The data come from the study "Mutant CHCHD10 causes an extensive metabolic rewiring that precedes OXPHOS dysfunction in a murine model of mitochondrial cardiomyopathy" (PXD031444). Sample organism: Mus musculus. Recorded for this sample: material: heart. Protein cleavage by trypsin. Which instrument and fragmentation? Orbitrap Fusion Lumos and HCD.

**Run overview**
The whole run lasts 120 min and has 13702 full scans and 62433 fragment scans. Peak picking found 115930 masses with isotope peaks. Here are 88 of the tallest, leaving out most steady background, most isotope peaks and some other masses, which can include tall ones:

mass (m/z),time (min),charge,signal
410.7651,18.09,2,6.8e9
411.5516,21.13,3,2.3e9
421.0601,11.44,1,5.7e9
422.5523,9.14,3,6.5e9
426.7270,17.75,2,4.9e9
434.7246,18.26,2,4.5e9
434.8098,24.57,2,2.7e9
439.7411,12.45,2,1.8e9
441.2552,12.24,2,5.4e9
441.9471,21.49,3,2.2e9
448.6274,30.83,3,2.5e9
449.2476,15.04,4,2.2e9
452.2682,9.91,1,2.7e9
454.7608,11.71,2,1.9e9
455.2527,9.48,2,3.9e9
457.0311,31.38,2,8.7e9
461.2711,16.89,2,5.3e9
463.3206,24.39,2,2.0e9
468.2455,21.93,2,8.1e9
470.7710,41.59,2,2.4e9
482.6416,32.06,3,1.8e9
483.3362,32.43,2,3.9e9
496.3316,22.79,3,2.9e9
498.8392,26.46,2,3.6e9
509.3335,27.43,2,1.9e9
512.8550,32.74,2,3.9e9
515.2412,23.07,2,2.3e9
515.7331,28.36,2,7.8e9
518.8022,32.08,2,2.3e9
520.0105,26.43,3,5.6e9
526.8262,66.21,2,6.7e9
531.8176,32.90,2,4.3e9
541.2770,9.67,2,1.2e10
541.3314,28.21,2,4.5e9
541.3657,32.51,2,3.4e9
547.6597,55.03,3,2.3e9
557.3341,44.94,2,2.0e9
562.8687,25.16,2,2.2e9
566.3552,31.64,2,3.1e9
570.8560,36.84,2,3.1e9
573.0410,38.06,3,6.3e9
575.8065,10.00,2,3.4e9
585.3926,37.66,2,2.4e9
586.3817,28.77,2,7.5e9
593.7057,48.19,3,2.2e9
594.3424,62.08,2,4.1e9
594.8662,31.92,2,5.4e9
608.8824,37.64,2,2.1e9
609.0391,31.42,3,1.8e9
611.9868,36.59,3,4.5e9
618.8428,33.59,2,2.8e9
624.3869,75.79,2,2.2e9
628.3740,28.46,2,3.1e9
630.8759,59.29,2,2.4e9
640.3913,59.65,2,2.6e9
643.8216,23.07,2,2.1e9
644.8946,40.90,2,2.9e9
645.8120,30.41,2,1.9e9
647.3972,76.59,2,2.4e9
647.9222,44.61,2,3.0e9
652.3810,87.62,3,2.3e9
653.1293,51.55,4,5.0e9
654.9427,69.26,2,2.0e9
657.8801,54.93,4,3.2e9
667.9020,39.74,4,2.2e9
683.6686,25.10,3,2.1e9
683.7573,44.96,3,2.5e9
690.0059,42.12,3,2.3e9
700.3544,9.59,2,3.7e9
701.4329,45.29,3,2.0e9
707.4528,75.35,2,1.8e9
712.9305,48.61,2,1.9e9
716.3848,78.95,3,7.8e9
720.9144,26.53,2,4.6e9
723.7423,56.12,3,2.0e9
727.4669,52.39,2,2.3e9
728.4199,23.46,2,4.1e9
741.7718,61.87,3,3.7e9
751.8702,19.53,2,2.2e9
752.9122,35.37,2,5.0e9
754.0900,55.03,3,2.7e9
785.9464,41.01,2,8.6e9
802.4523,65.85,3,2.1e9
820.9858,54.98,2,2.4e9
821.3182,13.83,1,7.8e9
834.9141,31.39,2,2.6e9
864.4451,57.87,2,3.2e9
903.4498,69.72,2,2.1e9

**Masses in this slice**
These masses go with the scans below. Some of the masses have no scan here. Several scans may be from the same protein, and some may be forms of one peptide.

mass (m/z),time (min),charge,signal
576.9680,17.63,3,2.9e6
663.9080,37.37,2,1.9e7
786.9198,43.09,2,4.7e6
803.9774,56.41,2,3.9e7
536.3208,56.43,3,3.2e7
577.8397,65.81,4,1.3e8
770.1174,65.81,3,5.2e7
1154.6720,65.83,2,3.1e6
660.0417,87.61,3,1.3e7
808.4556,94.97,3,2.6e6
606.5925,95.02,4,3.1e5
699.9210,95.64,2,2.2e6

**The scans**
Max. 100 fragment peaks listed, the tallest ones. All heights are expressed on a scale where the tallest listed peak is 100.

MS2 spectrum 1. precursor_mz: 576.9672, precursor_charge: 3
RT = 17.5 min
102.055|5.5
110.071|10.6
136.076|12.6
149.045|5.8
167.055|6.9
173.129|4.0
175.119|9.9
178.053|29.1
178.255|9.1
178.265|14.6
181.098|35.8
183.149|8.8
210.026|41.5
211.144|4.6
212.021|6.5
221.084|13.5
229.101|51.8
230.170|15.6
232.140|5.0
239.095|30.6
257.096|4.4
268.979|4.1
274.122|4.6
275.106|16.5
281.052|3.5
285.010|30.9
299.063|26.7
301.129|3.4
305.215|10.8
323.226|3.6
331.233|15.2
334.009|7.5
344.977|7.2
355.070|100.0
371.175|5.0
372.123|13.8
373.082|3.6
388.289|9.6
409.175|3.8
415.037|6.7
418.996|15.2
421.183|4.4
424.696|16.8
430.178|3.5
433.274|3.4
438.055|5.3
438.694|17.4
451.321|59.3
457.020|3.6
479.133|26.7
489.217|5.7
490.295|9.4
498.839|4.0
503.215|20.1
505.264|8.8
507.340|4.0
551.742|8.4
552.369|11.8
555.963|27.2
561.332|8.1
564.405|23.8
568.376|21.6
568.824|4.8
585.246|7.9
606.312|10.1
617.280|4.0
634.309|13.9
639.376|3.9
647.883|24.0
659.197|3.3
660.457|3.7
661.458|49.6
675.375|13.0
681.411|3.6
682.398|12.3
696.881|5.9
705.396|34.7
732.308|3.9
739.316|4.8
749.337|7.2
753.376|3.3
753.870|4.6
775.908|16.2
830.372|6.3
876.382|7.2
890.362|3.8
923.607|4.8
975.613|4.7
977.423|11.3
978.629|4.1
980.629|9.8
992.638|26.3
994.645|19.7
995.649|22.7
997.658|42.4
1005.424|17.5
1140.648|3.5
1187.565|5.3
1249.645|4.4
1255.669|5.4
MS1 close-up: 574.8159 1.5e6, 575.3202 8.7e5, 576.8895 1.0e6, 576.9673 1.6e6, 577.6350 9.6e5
Call: (+42.01)-M(+15.99)MNGRPGHEPLK(+304.21) [45%]; or (+42.01)-MM(+15.99)NGRPGHEPLK(+304.21) [45%]
Same sequence; the site is what is uncertain.
From: NADH dehydrogenase [ubiquinone] 1 subunit C2 (Ndufc2, Q9CQ54)
Fragment assignments (best match): {"451.321": "y1", "661.458": "y3", "647.883": "y9²⁺", "564.405": "y2", "331.233": "y3²⁺", "305.215": "whole tag", "110.071": "imm. H", "102.055": "imm. E", "257.096": "b2-CH4SO"}

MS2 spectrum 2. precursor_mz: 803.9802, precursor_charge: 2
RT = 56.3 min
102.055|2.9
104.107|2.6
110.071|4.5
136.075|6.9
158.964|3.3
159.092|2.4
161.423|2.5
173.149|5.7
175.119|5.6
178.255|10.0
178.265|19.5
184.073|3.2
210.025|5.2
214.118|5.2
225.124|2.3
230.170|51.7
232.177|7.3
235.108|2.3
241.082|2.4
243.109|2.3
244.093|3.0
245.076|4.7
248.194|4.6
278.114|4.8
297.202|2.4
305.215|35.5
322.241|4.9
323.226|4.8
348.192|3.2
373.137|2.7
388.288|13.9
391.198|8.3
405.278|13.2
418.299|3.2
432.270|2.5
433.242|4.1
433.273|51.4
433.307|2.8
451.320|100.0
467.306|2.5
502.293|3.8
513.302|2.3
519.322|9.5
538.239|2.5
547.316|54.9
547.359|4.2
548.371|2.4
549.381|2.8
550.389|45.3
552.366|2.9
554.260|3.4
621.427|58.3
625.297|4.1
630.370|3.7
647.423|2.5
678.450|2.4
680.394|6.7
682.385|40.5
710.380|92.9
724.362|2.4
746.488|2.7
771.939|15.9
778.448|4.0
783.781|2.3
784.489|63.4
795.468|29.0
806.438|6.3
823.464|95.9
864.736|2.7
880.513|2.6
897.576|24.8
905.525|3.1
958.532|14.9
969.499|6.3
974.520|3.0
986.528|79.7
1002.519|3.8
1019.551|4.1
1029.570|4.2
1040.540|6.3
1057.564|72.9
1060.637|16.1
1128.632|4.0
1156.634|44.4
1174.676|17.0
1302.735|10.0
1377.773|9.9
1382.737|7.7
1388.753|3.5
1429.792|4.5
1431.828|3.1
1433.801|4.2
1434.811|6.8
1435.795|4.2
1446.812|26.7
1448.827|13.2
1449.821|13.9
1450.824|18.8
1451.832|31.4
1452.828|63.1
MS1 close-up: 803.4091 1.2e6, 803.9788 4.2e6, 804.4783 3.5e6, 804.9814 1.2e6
Call: (+304.21)-QNYLYAVK(+304.21) [99%]
From: NADH dehydrogenase [ubiquinone] 1 subunit C2 (Ndufc2, Q9CQ54)
Fragment assignments: {"451.320": "y1", "823.464": "b4", "710.380": "b3", "986.528": "b5", "1057.564": "b6", "784.489": "y4", "621.427": "y3", "547.316": "b2", "433.273": "b1", "550.389": "y2", "1156.634": "b7", "682.385": "a3", "305.215": "whole tag", "795.468": "parent-NH3²⁺", "897.576": "y5", "1174.676": "y7", "1060.637": "y6", "958.532": "a5", "405.278": "a1", "519.322": "a2", "391.198": "int NYL", "136.075": "imm. Y", "806.438": "b4-NH3", "969.499": "b5-NH3", "1040.540": "b6-NH3", "278.114": "int NY", "1029.570": "a6", "1128.632": "a7", "554.260": "int NYLY", "348.192": "int LYA", "433.307": "y1-H2O", "235.108": "int YA"}

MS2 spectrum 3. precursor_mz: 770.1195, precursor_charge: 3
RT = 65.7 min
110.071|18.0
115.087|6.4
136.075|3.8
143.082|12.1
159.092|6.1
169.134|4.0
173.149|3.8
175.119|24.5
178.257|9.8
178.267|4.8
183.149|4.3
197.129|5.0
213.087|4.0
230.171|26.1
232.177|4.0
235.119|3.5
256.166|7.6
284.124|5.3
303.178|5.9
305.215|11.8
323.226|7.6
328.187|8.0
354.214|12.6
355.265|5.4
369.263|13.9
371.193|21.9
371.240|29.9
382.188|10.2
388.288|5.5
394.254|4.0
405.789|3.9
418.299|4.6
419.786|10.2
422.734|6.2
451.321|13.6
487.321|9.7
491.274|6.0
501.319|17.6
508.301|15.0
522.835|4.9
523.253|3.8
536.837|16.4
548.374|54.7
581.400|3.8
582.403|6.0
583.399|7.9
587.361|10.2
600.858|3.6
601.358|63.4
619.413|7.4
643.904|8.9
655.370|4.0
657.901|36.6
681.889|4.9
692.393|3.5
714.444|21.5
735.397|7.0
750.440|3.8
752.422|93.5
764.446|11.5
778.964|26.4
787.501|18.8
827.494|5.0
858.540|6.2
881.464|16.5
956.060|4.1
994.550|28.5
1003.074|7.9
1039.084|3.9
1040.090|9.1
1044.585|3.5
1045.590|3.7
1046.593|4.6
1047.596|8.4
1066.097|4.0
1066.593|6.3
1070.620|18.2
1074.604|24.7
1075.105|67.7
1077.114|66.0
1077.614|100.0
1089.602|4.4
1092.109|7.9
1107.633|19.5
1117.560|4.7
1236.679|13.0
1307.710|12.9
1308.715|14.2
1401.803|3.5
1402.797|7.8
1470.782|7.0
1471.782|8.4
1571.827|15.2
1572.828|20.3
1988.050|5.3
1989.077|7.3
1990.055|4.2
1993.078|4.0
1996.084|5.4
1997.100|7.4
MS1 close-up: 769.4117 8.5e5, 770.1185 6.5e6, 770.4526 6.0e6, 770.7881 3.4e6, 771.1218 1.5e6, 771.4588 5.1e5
Call: (+304.21)-K(+304.21)TYAEILEPFHPVR [99%]
From: NADH dehydrogenase [ubiquinone] 1 subunit C2 (Ndufc2, Q9CQ54)
Fragment assignments: {"752.422": "y6", "601.358": "b5²⁺", "657.901": "b6²⁺", "371.240": "y3", "994.550": "y8", "778.964": "b8²⁺", "175.119": "y1", "714.444": "b7²⁺", "1572.828": "y13 isotope", "1107.633": "y9", "110.071": "imm. H", "501.319": "b3²⁺", "881.464": "y7", "536.837": "b4²⁺", "1571.827": "y13", "508.301": "y4", "1308.715": "y11 isotope", "369.263": "b1²⁺", "1236.679": "y10", "1307.710": "y11", "354.214": "y3-NH3", "305.215": "whole tag", "764.446": "parent-NH3³⁺", "382.188": "int PFH", "419.786": "b2²⁺", "1471.782": "y12 isotope", "328.187": "y5²⁺", "735.397": "y6-NH3", "1470.782": "y12", "491.274": "y4-NH3", "197.129": "int PV", "827.494": "b9²⁺", "169.134": "int PV-CO", "655.370": "y5", "136.075": "imm. Y", "235.119": "int HP"}

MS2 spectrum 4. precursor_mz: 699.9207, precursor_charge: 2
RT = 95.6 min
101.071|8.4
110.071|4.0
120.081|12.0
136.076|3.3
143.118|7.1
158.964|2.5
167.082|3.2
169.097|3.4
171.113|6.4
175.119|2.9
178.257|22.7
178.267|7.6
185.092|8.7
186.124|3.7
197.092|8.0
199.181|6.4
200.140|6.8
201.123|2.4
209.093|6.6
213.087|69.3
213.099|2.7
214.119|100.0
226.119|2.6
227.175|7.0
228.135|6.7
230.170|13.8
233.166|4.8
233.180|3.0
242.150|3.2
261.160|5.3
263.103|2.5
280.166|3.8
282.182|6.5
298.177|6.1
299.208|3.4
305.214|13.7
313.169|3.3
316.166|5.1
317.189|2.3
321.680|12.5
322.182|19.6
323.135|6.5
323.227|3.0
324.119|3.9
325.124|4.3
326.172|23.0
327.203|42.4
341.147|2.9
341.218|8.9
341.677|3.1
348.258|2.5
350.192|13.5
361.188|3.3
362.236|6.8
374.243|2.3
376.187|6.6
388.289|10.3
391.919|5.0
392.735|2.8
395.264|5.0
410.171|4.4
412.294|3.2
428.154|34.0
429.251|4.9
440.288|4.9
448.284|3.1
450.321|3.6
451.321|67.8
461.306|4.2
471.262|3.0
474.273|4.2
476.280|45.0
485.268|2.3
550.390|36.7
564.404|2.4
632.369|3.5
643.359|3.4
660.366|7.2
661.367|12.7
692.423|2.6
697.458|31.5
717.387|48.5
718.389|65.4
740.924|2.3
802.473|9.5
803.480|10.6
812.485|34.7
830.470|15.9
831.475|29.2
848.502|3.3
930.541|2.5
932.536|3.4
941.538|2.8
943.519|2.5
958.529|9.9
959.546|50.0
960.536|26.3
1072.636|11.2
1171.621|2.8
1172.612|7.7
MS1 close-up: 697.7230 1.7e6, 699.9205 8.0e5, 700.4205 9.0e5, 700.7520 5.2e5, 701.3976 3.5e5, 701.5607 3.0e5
Call: VNILFDFVK(+304.21) [99%]
From: Eukaryotic translation initiation factor 5 (Eif5, P59325)
Fragment assignments: {"214.119": "b2", "451.321": "y1", "959.546": "y5", "327.203": "b3", "550.390": "y2", "812.485": "y4", "697.458": "y3", "305.214": "whole tag", "120.081": "imm. F", "1072.636": "y6", "341.218": "int NIL", "197.092": "b2-NH3", "376.187": "int LFD", "440.288": "b4", "410.171": "int FDF", "186.124": "a2", "299.208": "a3", "412.294": "a4", "941.538": "y5-H2O", "374.243": "int ILF"}

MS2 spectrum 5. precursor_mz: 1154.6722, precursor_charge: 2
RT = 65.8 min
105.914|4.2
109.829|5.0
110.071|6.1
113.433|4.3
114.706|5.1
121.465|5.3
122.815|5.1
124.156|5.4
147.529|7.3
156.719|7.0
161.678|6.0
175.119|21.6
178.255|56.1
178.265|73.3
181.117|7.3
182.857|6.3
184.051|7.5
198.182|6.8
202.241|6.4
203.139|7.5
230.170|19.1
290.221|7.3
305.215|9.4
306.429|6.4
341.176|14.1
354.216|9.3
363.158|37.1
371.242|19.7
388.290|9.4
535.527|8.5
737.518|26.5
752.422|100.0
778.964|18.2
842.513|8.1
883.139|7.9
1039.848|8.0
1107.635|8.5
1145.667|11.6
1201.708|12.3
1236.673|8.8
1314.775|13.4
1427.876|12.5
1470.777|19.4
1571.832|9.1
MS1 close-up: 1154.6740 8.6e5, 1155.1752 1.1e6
Same neutral mass as scan 3, in a different charge state and at about the same time. Shared peaks include that scan's b8²⁺, y1, y3, y6, y9, y10, y12 and y13.
Call: (+304.21)-K(+304.21)TYAEILEPFHPVR [99%]
From: NADH dehydrogenase [ubiquinone] 1 subunit C2 (Ndufc2, Q9CQ54)
Fragment assignments: {"752.422": "y6", "737.518": "b1", "175.119": "y1", "371.242": "y3", "1470.777": "y12", "778.964": "b8²⁺", "1427.876": "b7", "1201.708": "b5", "1145.667": "parent-H2O²⁺", "305.215": "whole tag", "354.216": "y3-NH3", "1571.832": "y13", "1236.673": "y10", "1107.635": "y9", "110.071": "imm. H"}

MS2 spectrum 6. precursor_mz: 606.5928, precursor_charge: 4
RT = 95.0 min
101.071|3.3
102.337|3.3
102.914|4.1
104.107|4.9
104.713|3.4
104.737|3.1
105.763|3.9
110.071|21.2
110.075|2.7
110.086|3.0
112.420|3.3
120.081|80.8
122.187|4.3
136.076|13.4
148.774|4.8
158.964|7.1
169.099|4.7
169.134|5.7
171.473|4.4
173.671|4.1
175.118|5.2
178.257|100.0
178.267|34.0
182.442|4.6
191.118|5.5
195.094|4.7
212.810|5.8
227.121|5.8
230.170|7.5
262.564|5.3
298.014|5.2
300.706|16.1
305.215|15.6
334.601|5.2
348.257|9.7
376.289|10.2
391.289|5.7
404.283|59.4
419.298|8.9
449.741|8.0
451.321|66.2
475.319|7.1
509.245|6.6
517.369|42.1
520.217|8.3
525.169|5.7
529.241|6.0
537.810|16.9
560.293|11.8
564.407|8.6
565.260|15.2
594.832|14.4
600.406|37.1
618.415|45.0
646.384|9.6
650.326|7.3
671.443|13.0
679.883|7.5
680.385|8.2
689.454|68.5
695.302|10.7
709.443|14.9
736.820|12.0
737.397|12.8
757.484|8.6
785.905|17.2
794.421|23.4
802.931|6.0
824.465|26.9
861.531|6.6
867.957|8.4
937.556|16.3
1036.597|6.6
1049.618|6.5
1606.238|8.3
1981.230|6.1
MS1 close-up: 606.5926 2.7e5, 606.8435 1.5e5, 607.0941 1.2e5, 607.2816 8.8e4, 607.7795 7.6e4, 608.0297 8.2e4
Call: (+304.21)-VITAFNDDLNHLDSLK(+304.21) [99%]
From: a variant or close relative of Hemoglobin subunit beta-1 (Hbb-b1, P02088)
Fragment assignments: {"120.081": "imm. F", "689.454": "b4", "451.321": "y1", "404.283": "b1", "618.415": "b3", "517.369": "b2", "600.406": "b3-H2O", "794.421": "y11²⁺", "110.071": "imm. H", "785.905": "y11-NH3²⁺", "305.215": "whole tag", "671.443": "b4-H2O", "737.397": "y10²⁺", "376.289": "a1", "564.407": "y2", "867.957": "y12²⁺", "680.385": "y9²⁺ isotope", "679.883": "y9²⁺", "861.531": "y5-H2O"}

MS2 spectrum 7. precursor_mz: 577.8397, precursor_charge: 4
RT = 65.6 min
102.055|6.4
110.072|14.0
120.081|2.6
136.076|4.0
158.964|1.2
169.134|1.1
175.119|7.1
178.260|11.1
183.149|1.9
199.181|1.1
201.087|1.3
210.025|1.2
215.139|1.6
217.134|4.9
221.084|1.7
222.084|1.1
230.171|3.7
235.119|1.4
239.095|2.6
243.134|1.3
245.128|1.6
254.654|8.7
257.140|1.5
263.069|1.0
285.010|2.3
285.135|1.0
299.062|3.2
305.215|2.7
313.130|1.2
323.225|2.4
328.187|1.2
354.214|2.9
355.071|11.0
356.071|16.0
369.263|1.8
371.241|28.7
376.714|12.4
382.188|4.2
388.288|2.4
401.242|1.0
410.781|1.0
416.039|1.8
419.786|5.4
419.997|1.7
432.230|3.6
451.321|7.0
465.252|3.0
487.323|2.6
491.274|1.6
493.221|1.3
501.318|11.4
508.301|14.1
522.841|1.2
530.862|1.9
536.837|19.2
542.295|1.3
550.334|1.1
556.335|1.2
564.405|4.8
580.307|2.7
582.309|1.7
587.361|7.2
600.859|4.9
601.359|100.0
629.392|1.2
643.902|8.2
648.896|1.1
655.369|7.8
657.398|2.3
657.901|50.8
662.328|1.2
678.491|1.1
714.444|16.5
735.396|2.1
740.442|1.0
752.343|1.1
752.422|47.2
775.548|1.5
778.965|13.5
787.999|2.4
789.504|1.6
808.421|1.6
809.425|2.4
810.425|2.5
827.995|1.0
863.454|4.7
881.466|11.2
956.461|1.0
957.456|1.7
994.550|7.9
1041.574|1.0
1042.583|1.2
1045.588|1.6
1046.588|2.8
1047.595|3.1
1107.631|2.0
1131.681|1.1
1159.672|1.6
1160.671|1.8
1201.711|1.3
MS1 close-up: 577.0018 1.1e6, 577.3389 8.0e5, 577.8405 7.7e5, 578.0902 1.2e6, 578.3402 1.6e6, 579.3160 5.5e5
Same neutral mass as scan 5, in a different charge state and at about the same time. The peaks in common include that scan's b5, b8²⁺, y1, y3, y6 and y9.
Call: (+304.21)-K(+304.21)TYAEILEPFHPVR [99%]
From: NADH dehydrogenase [ubiquinone] 1 subunit C2 (Ndufc2, Q9CQ54)
Fragment assignments: {"601.359": "b5²⁺", "657.901": "b6²⁺", "752.422": "y6", "371.241": "y3", "536.837": "b4²⁺", "714.444": "b7²⁺", "508.301": "y4", "110.072": "imm. H", "778.965": "b8²⁺", "376.714": "y6²⁺", "501.318": "b3²⁺", "881.466": "y7", "254.654": "y4²⁺", "994.550": "y8", "655.369": "y5", "175.119": "y1", "102.055": "imm. E", "419.786": "b2²⁺", "217.134": "int PF-CO", "863.454": "y7-H2O", "382.188": "int PFH", "136.076": "imm. Y", "432.230": "y7-H2O²⁺", "354.214": "y3-NH3", "305.215": "whole tag", "120.081": "imm. F", "735.396": "y6-NH3", "1107.631": "y9", "369.263": "b1²⁺", "245.128": "int PF", "215.139": "int EI-CO", "491.274": "y4-NH3", "257.140": "int FH-CO", "235.119": "int HP", "201.087": "int AE", "243.134": "int EI", "1201.711": "b5", "328.187": "y5²⁺", "648.896": "b6-H2O²⁺", "410.781": "b2-H2O²⁺", "285.135": "int FH"}

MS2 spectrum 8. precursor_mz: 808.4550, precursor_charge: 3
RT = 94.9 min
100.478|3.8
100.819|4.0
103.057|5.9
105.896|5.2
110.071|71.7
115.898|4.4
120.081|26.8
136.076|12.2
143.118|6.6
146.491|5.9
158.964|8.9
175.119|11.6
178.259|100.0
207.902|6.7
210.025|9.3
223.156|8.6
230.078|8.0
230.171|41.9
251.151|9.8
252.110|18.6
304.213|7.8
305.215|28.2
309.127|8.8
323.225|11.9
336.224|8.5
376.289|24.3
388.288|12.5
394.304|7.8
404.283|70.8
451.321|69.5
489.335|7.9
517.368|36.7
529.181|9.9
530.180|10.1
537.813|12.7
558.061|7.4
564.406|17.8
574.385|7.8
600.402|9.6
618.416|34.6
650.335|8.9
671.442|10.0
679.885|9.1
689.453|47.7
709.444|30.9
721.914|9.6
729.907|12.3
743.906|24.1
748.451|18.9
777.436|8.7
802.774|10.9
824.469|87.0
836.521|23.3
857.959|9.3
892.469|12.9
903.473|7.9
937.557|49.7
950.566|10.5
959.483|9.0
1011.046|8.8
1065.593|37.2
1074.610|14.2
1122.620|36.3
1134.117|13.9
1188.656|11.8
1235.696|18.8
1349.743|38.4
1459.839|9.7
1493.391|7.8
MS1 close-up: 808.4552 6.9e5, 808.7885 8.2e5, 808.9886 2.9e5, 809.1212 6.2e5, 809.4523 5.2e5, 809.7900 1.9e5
The same neutral mass as scan 6, at another charge and at about the same time. Shared peaks include that scan's b1, b2, b3, b4, y1, y2 and y9²⁺.
Call: (+304.21)-VITAFNDDLNHLDSLK(+304.21) [99%]
From: a variant or close relative of Hemoglobin subunit beta-1 (Hbb-b1, P02088)
Fragment assignments: {"110.071": "imm. H", "404.283": "b1", "451.321": "y1", "689.453": "b4", "1065.593": "b7", "517.368": "b2", "618.416": "b3", "305.215": "whole tag", "120.081": "imm. F", "376.289": "a1", "836.521": "b5", "748.451": "y4-H2O", "564.406": "y2", "802.774": "parent-NH3³⁺", "950.566": "b6", "671.442": "b4-H2O", "600.402": "b3-H2O", "679.885": "y9²⁺", "903.473": "y13²⁺"}

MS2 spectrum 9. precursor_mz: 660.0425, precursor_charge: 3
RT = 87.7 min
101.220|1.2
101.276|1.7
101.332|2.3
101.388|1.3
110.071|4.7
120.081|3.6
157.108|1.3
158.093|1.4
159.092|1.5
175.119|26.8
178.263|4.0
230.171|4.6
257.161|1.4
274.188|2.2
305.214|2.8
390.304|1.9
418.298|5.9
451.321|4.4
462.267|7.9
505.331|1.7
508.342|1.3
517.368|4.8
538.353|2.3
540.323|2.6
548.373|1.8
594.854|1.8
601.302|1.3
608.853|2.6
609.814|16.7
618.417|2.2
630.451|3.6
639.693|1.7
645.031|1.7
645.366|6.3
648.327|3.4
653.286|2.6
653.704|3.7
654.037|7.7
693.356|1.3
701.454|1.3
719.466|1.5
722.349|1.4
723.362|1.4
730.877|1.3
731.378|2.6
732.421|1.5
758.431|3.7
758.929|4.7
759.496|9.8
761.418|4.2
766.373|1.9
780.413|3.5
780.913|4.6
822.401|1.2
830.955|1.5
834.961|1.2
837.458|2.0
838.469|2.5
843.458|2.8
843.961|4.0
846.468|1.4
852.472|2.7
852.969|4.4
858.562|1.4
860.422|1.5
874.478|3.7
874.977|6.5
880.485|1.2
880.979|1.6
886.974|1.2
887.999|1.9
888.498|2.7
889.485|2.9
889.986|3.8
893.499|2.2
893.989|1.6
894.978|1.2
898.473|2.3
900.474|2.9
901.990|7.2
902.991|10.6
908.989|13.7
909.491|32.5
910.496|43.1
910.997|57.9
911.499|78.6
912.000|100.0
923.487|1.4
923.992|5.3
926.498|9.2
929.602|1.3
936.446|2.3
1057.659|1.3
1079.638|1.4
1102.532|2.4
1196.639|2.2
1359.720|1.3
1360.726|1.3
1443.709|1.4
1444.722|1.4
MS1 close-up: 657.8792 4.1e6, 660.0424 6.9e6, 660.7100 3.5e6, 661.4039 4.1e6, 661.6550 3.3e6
Call: (+304.21)-LVTQPAMRVTDSTVR [90%]
From: Pregnancy specific beta-1-glycoprotein 18 (Psg18, B2RSG7)
Fragment assignments: {"175.119": "y1", "462.267": "y4", "654.037": "parent-H2O³⁺", "418.298": "b1", "517.368": "b2", "758.929": "b11²⁺", "780.913": "y14²⁺", "852.969": "b13²⁺", "843.961": "b13-H2O²⁺", "305.214": "whole tag", "731.378": "y13²⁺", "618.417": "b3", "274.188": "y2", "893.499": "b14-H2O²⁺", "390.304": "a1", "893.989": "b14-NH3²⁺", "1444.722": "y13-NH3", "257.161": "y2-NH3", "158.093": "y1-NH3", "157.108": "y1-H2O"}

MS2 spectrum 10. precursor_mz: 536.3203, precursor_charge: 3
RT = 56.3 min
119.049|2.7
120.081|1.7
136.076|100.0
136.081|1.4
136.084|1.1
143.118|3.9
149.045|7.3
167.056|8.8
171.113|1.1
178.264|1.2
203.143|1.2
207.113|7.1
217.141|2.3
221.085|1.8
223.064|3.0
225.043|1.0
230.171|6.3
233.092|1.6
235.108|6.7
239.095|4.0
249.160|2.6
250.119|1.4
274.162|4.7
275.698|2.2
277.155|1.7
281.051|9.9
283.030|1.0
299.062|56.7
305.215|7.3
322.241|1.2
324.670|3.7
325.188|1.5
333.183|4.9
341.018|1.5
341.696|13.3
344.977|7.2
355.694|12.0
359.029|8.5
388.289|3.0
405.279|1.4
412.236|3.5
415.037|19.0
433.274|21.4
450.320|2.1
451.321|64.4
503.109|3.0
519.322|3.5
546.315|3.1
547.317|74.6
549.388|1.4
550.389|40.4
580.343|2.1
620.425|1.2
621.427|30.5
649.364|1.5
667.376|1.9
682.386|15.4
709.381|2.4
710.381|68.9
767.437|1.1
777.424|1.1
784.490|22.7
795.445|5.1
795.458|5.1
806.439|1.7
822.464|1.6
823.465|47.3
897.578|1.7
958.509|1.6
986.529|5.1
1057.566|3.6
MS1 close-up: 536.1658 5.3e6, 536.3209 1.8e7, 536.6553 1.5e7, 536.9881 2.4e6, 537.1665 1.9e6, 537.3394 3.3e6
Same neutral mass as scan 2, in a different charge state and at about the same time. Recurring here: scan 2's b4, b5, b6, y1, y2, y3, y4 and y5.
Call: (+304.21)-QNYLYAVK(+304.21) [99%]
From: NADH dehydrogenase [ubiquinone] 1 subunit C2 (Ndufc2, Q9CQ54)
Fragment assignments: {"136.076": "imm. Y", "547.317": "b2", "710.381": "b3", "451.321": "y1", "823.465": "b4", "550.389": "y2", "621.427": "y3", "784.490": "y4", "433.274": "b1", "682.386": "a3", "305.215": "whole tag", "207.113": "int YA-CO", "235.108": "int YA", "986.529": "b5", "143.118": "int AV-CO", "1057.566": "b6", "519.322": "a2", "249.160": "int YL-CO", "275.698": "y2²⁺", "897.578": "y5", "806.439": "b4-NH3", "277.155": "int YL", "405.279": "a1", "171.113": "int AV"}

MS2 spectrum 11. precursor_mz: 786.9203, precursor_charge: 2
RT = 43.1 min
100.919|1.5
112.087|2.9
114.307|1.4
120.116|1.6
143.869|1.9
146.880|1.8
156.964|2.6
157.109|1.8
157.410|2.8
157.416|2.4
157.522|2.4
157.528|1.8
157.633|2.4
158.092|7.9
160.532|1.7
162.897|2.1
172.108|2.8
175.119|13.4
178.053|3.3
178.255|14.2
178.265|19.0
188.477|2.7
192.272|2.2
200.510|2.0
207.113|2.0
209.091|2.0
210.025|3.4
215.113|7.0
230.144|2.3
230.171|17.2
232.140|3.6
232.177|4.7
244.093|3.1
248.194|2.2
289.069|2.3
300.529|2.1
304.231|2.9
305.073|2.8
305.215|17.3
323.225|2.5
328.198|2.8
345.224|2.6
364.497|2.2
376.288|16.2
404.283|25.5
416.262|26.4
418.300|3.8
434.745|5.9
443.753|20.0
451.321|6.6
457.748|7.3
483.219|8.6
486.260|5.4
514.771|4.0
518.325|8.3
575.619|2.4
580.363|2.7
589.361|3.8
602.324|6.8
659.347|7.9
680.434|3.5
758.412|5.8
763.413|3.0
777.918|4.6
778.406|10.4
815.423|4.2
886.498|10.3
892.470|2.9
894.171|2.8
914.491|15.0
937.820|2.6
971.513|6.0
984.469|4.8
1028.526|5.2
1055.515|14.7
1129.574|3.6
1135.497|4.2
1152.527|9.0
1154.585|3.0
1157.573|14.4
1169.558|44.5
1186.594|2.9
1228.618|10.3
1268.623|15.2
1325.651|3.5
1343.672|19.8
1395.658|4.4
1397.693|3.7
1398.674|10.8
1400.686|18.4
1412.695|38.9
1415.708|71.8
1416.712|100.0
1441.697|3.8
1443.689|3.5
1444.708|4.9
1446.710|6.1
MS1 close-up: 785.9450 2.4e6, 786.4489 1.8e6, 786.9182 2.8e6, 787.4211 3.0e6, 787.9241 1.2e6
Call: (+304.21)-VNAD(-18.01)EVGGEALGR [50%]; or (+304.21)-VNADE(-18.01)VGGEALGR [40%]
Same sequence; the site is what is uncertain.
From: a variant or close relative of Hemoglobin subunit beta-1 (Hbb-b1, P02088)
Fragment assignments (best match): {"1169.558": "y12", "416.262": "y4", "404.283": "b1", "305.215": "whole tag", "376.288": "a1", "914.491": "b6", "1055.515": "y11", "1157.573": "b9", "175.119": "y1", "778.406": "parent-NH3²⁺", "886.498": "a6", "1228.618": "b10", "1152.527": "y12-NH3", "518.325": "b2", "659.347": "y7", "158.092": "y1-NH3", "215.113": "y2-NH3", "602.324": "y6", "971.513": "b7", "758.412": "y8", "1028.526": "b8", "984.469": "y10", "777.918": "parent-H2O²⁺", "815.423": "b5", "589.361": "b3", "1129.574": "a9", "232.140": "y2", "244.093": "int GGE", "112.087": "imm. R-NH3", "328.198": "y3-NH3", "345.224": "y3", "157.109": "y1-H2O"}

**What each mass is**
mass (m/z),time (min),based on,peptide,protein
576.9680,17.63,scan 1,(+42.01)-M(+15.99)MNGRPGHEPLK(+304.21) (site uncertain),Ndufc2
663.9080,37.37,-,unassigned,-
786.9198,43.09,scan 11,(+304.21)-VNAD(-18.01)EVGGEALGR (site uncertain),a variant or close relative of Hbb-b1
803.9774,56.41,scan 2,(+304.21)-QNYLYAVK(+304.21),Ndufc2
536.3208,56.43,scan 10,(+304.21)-QNYLYAVK(+304.21),Ndufc2
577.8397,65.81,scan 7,(+304.21)-K(+304.21)TYAEILEPFHPVR,Ndufc2
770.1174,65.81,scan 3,(+304.21)-K(+304.21)TYAEILEPFHPVR,Ndufc2
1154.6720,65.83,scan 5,(+304.21)-K(+304.21)TYAEILEPFHPVR,Ndufc2
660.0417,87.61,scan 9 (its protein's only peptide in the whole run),(+304.21)-LVTQPAMRVTDSTVR,Psg18 (rests on one peptide)
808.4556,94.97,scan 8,(+304.21)-VITAFNDDLNHLDSLK(+304.21),a variant or close relative of Hbb-b1
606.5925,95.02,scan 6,(+304.21)-VITAFNDDLNHLDSLK(+304.21),a variant or close relative of Hbb-b1
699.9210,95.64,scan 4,VNILFDFVK(+304.21),Eif5

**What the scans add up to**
- Scans 1, 2, 3, 5, 7 and 10: 3 peptides of NADH dehydrogenase [ubiquinone] 1 subunit C2 (Ndufc2, Q9CQ54). These scans cover residues 1-12, 79-86 and 107-120 of its 120 residues.
- Scans 6, 8 and 11: 2 peptides of Hemoglobin subunit beta-1 (Hbb-b1, P02088) or of its close relatives.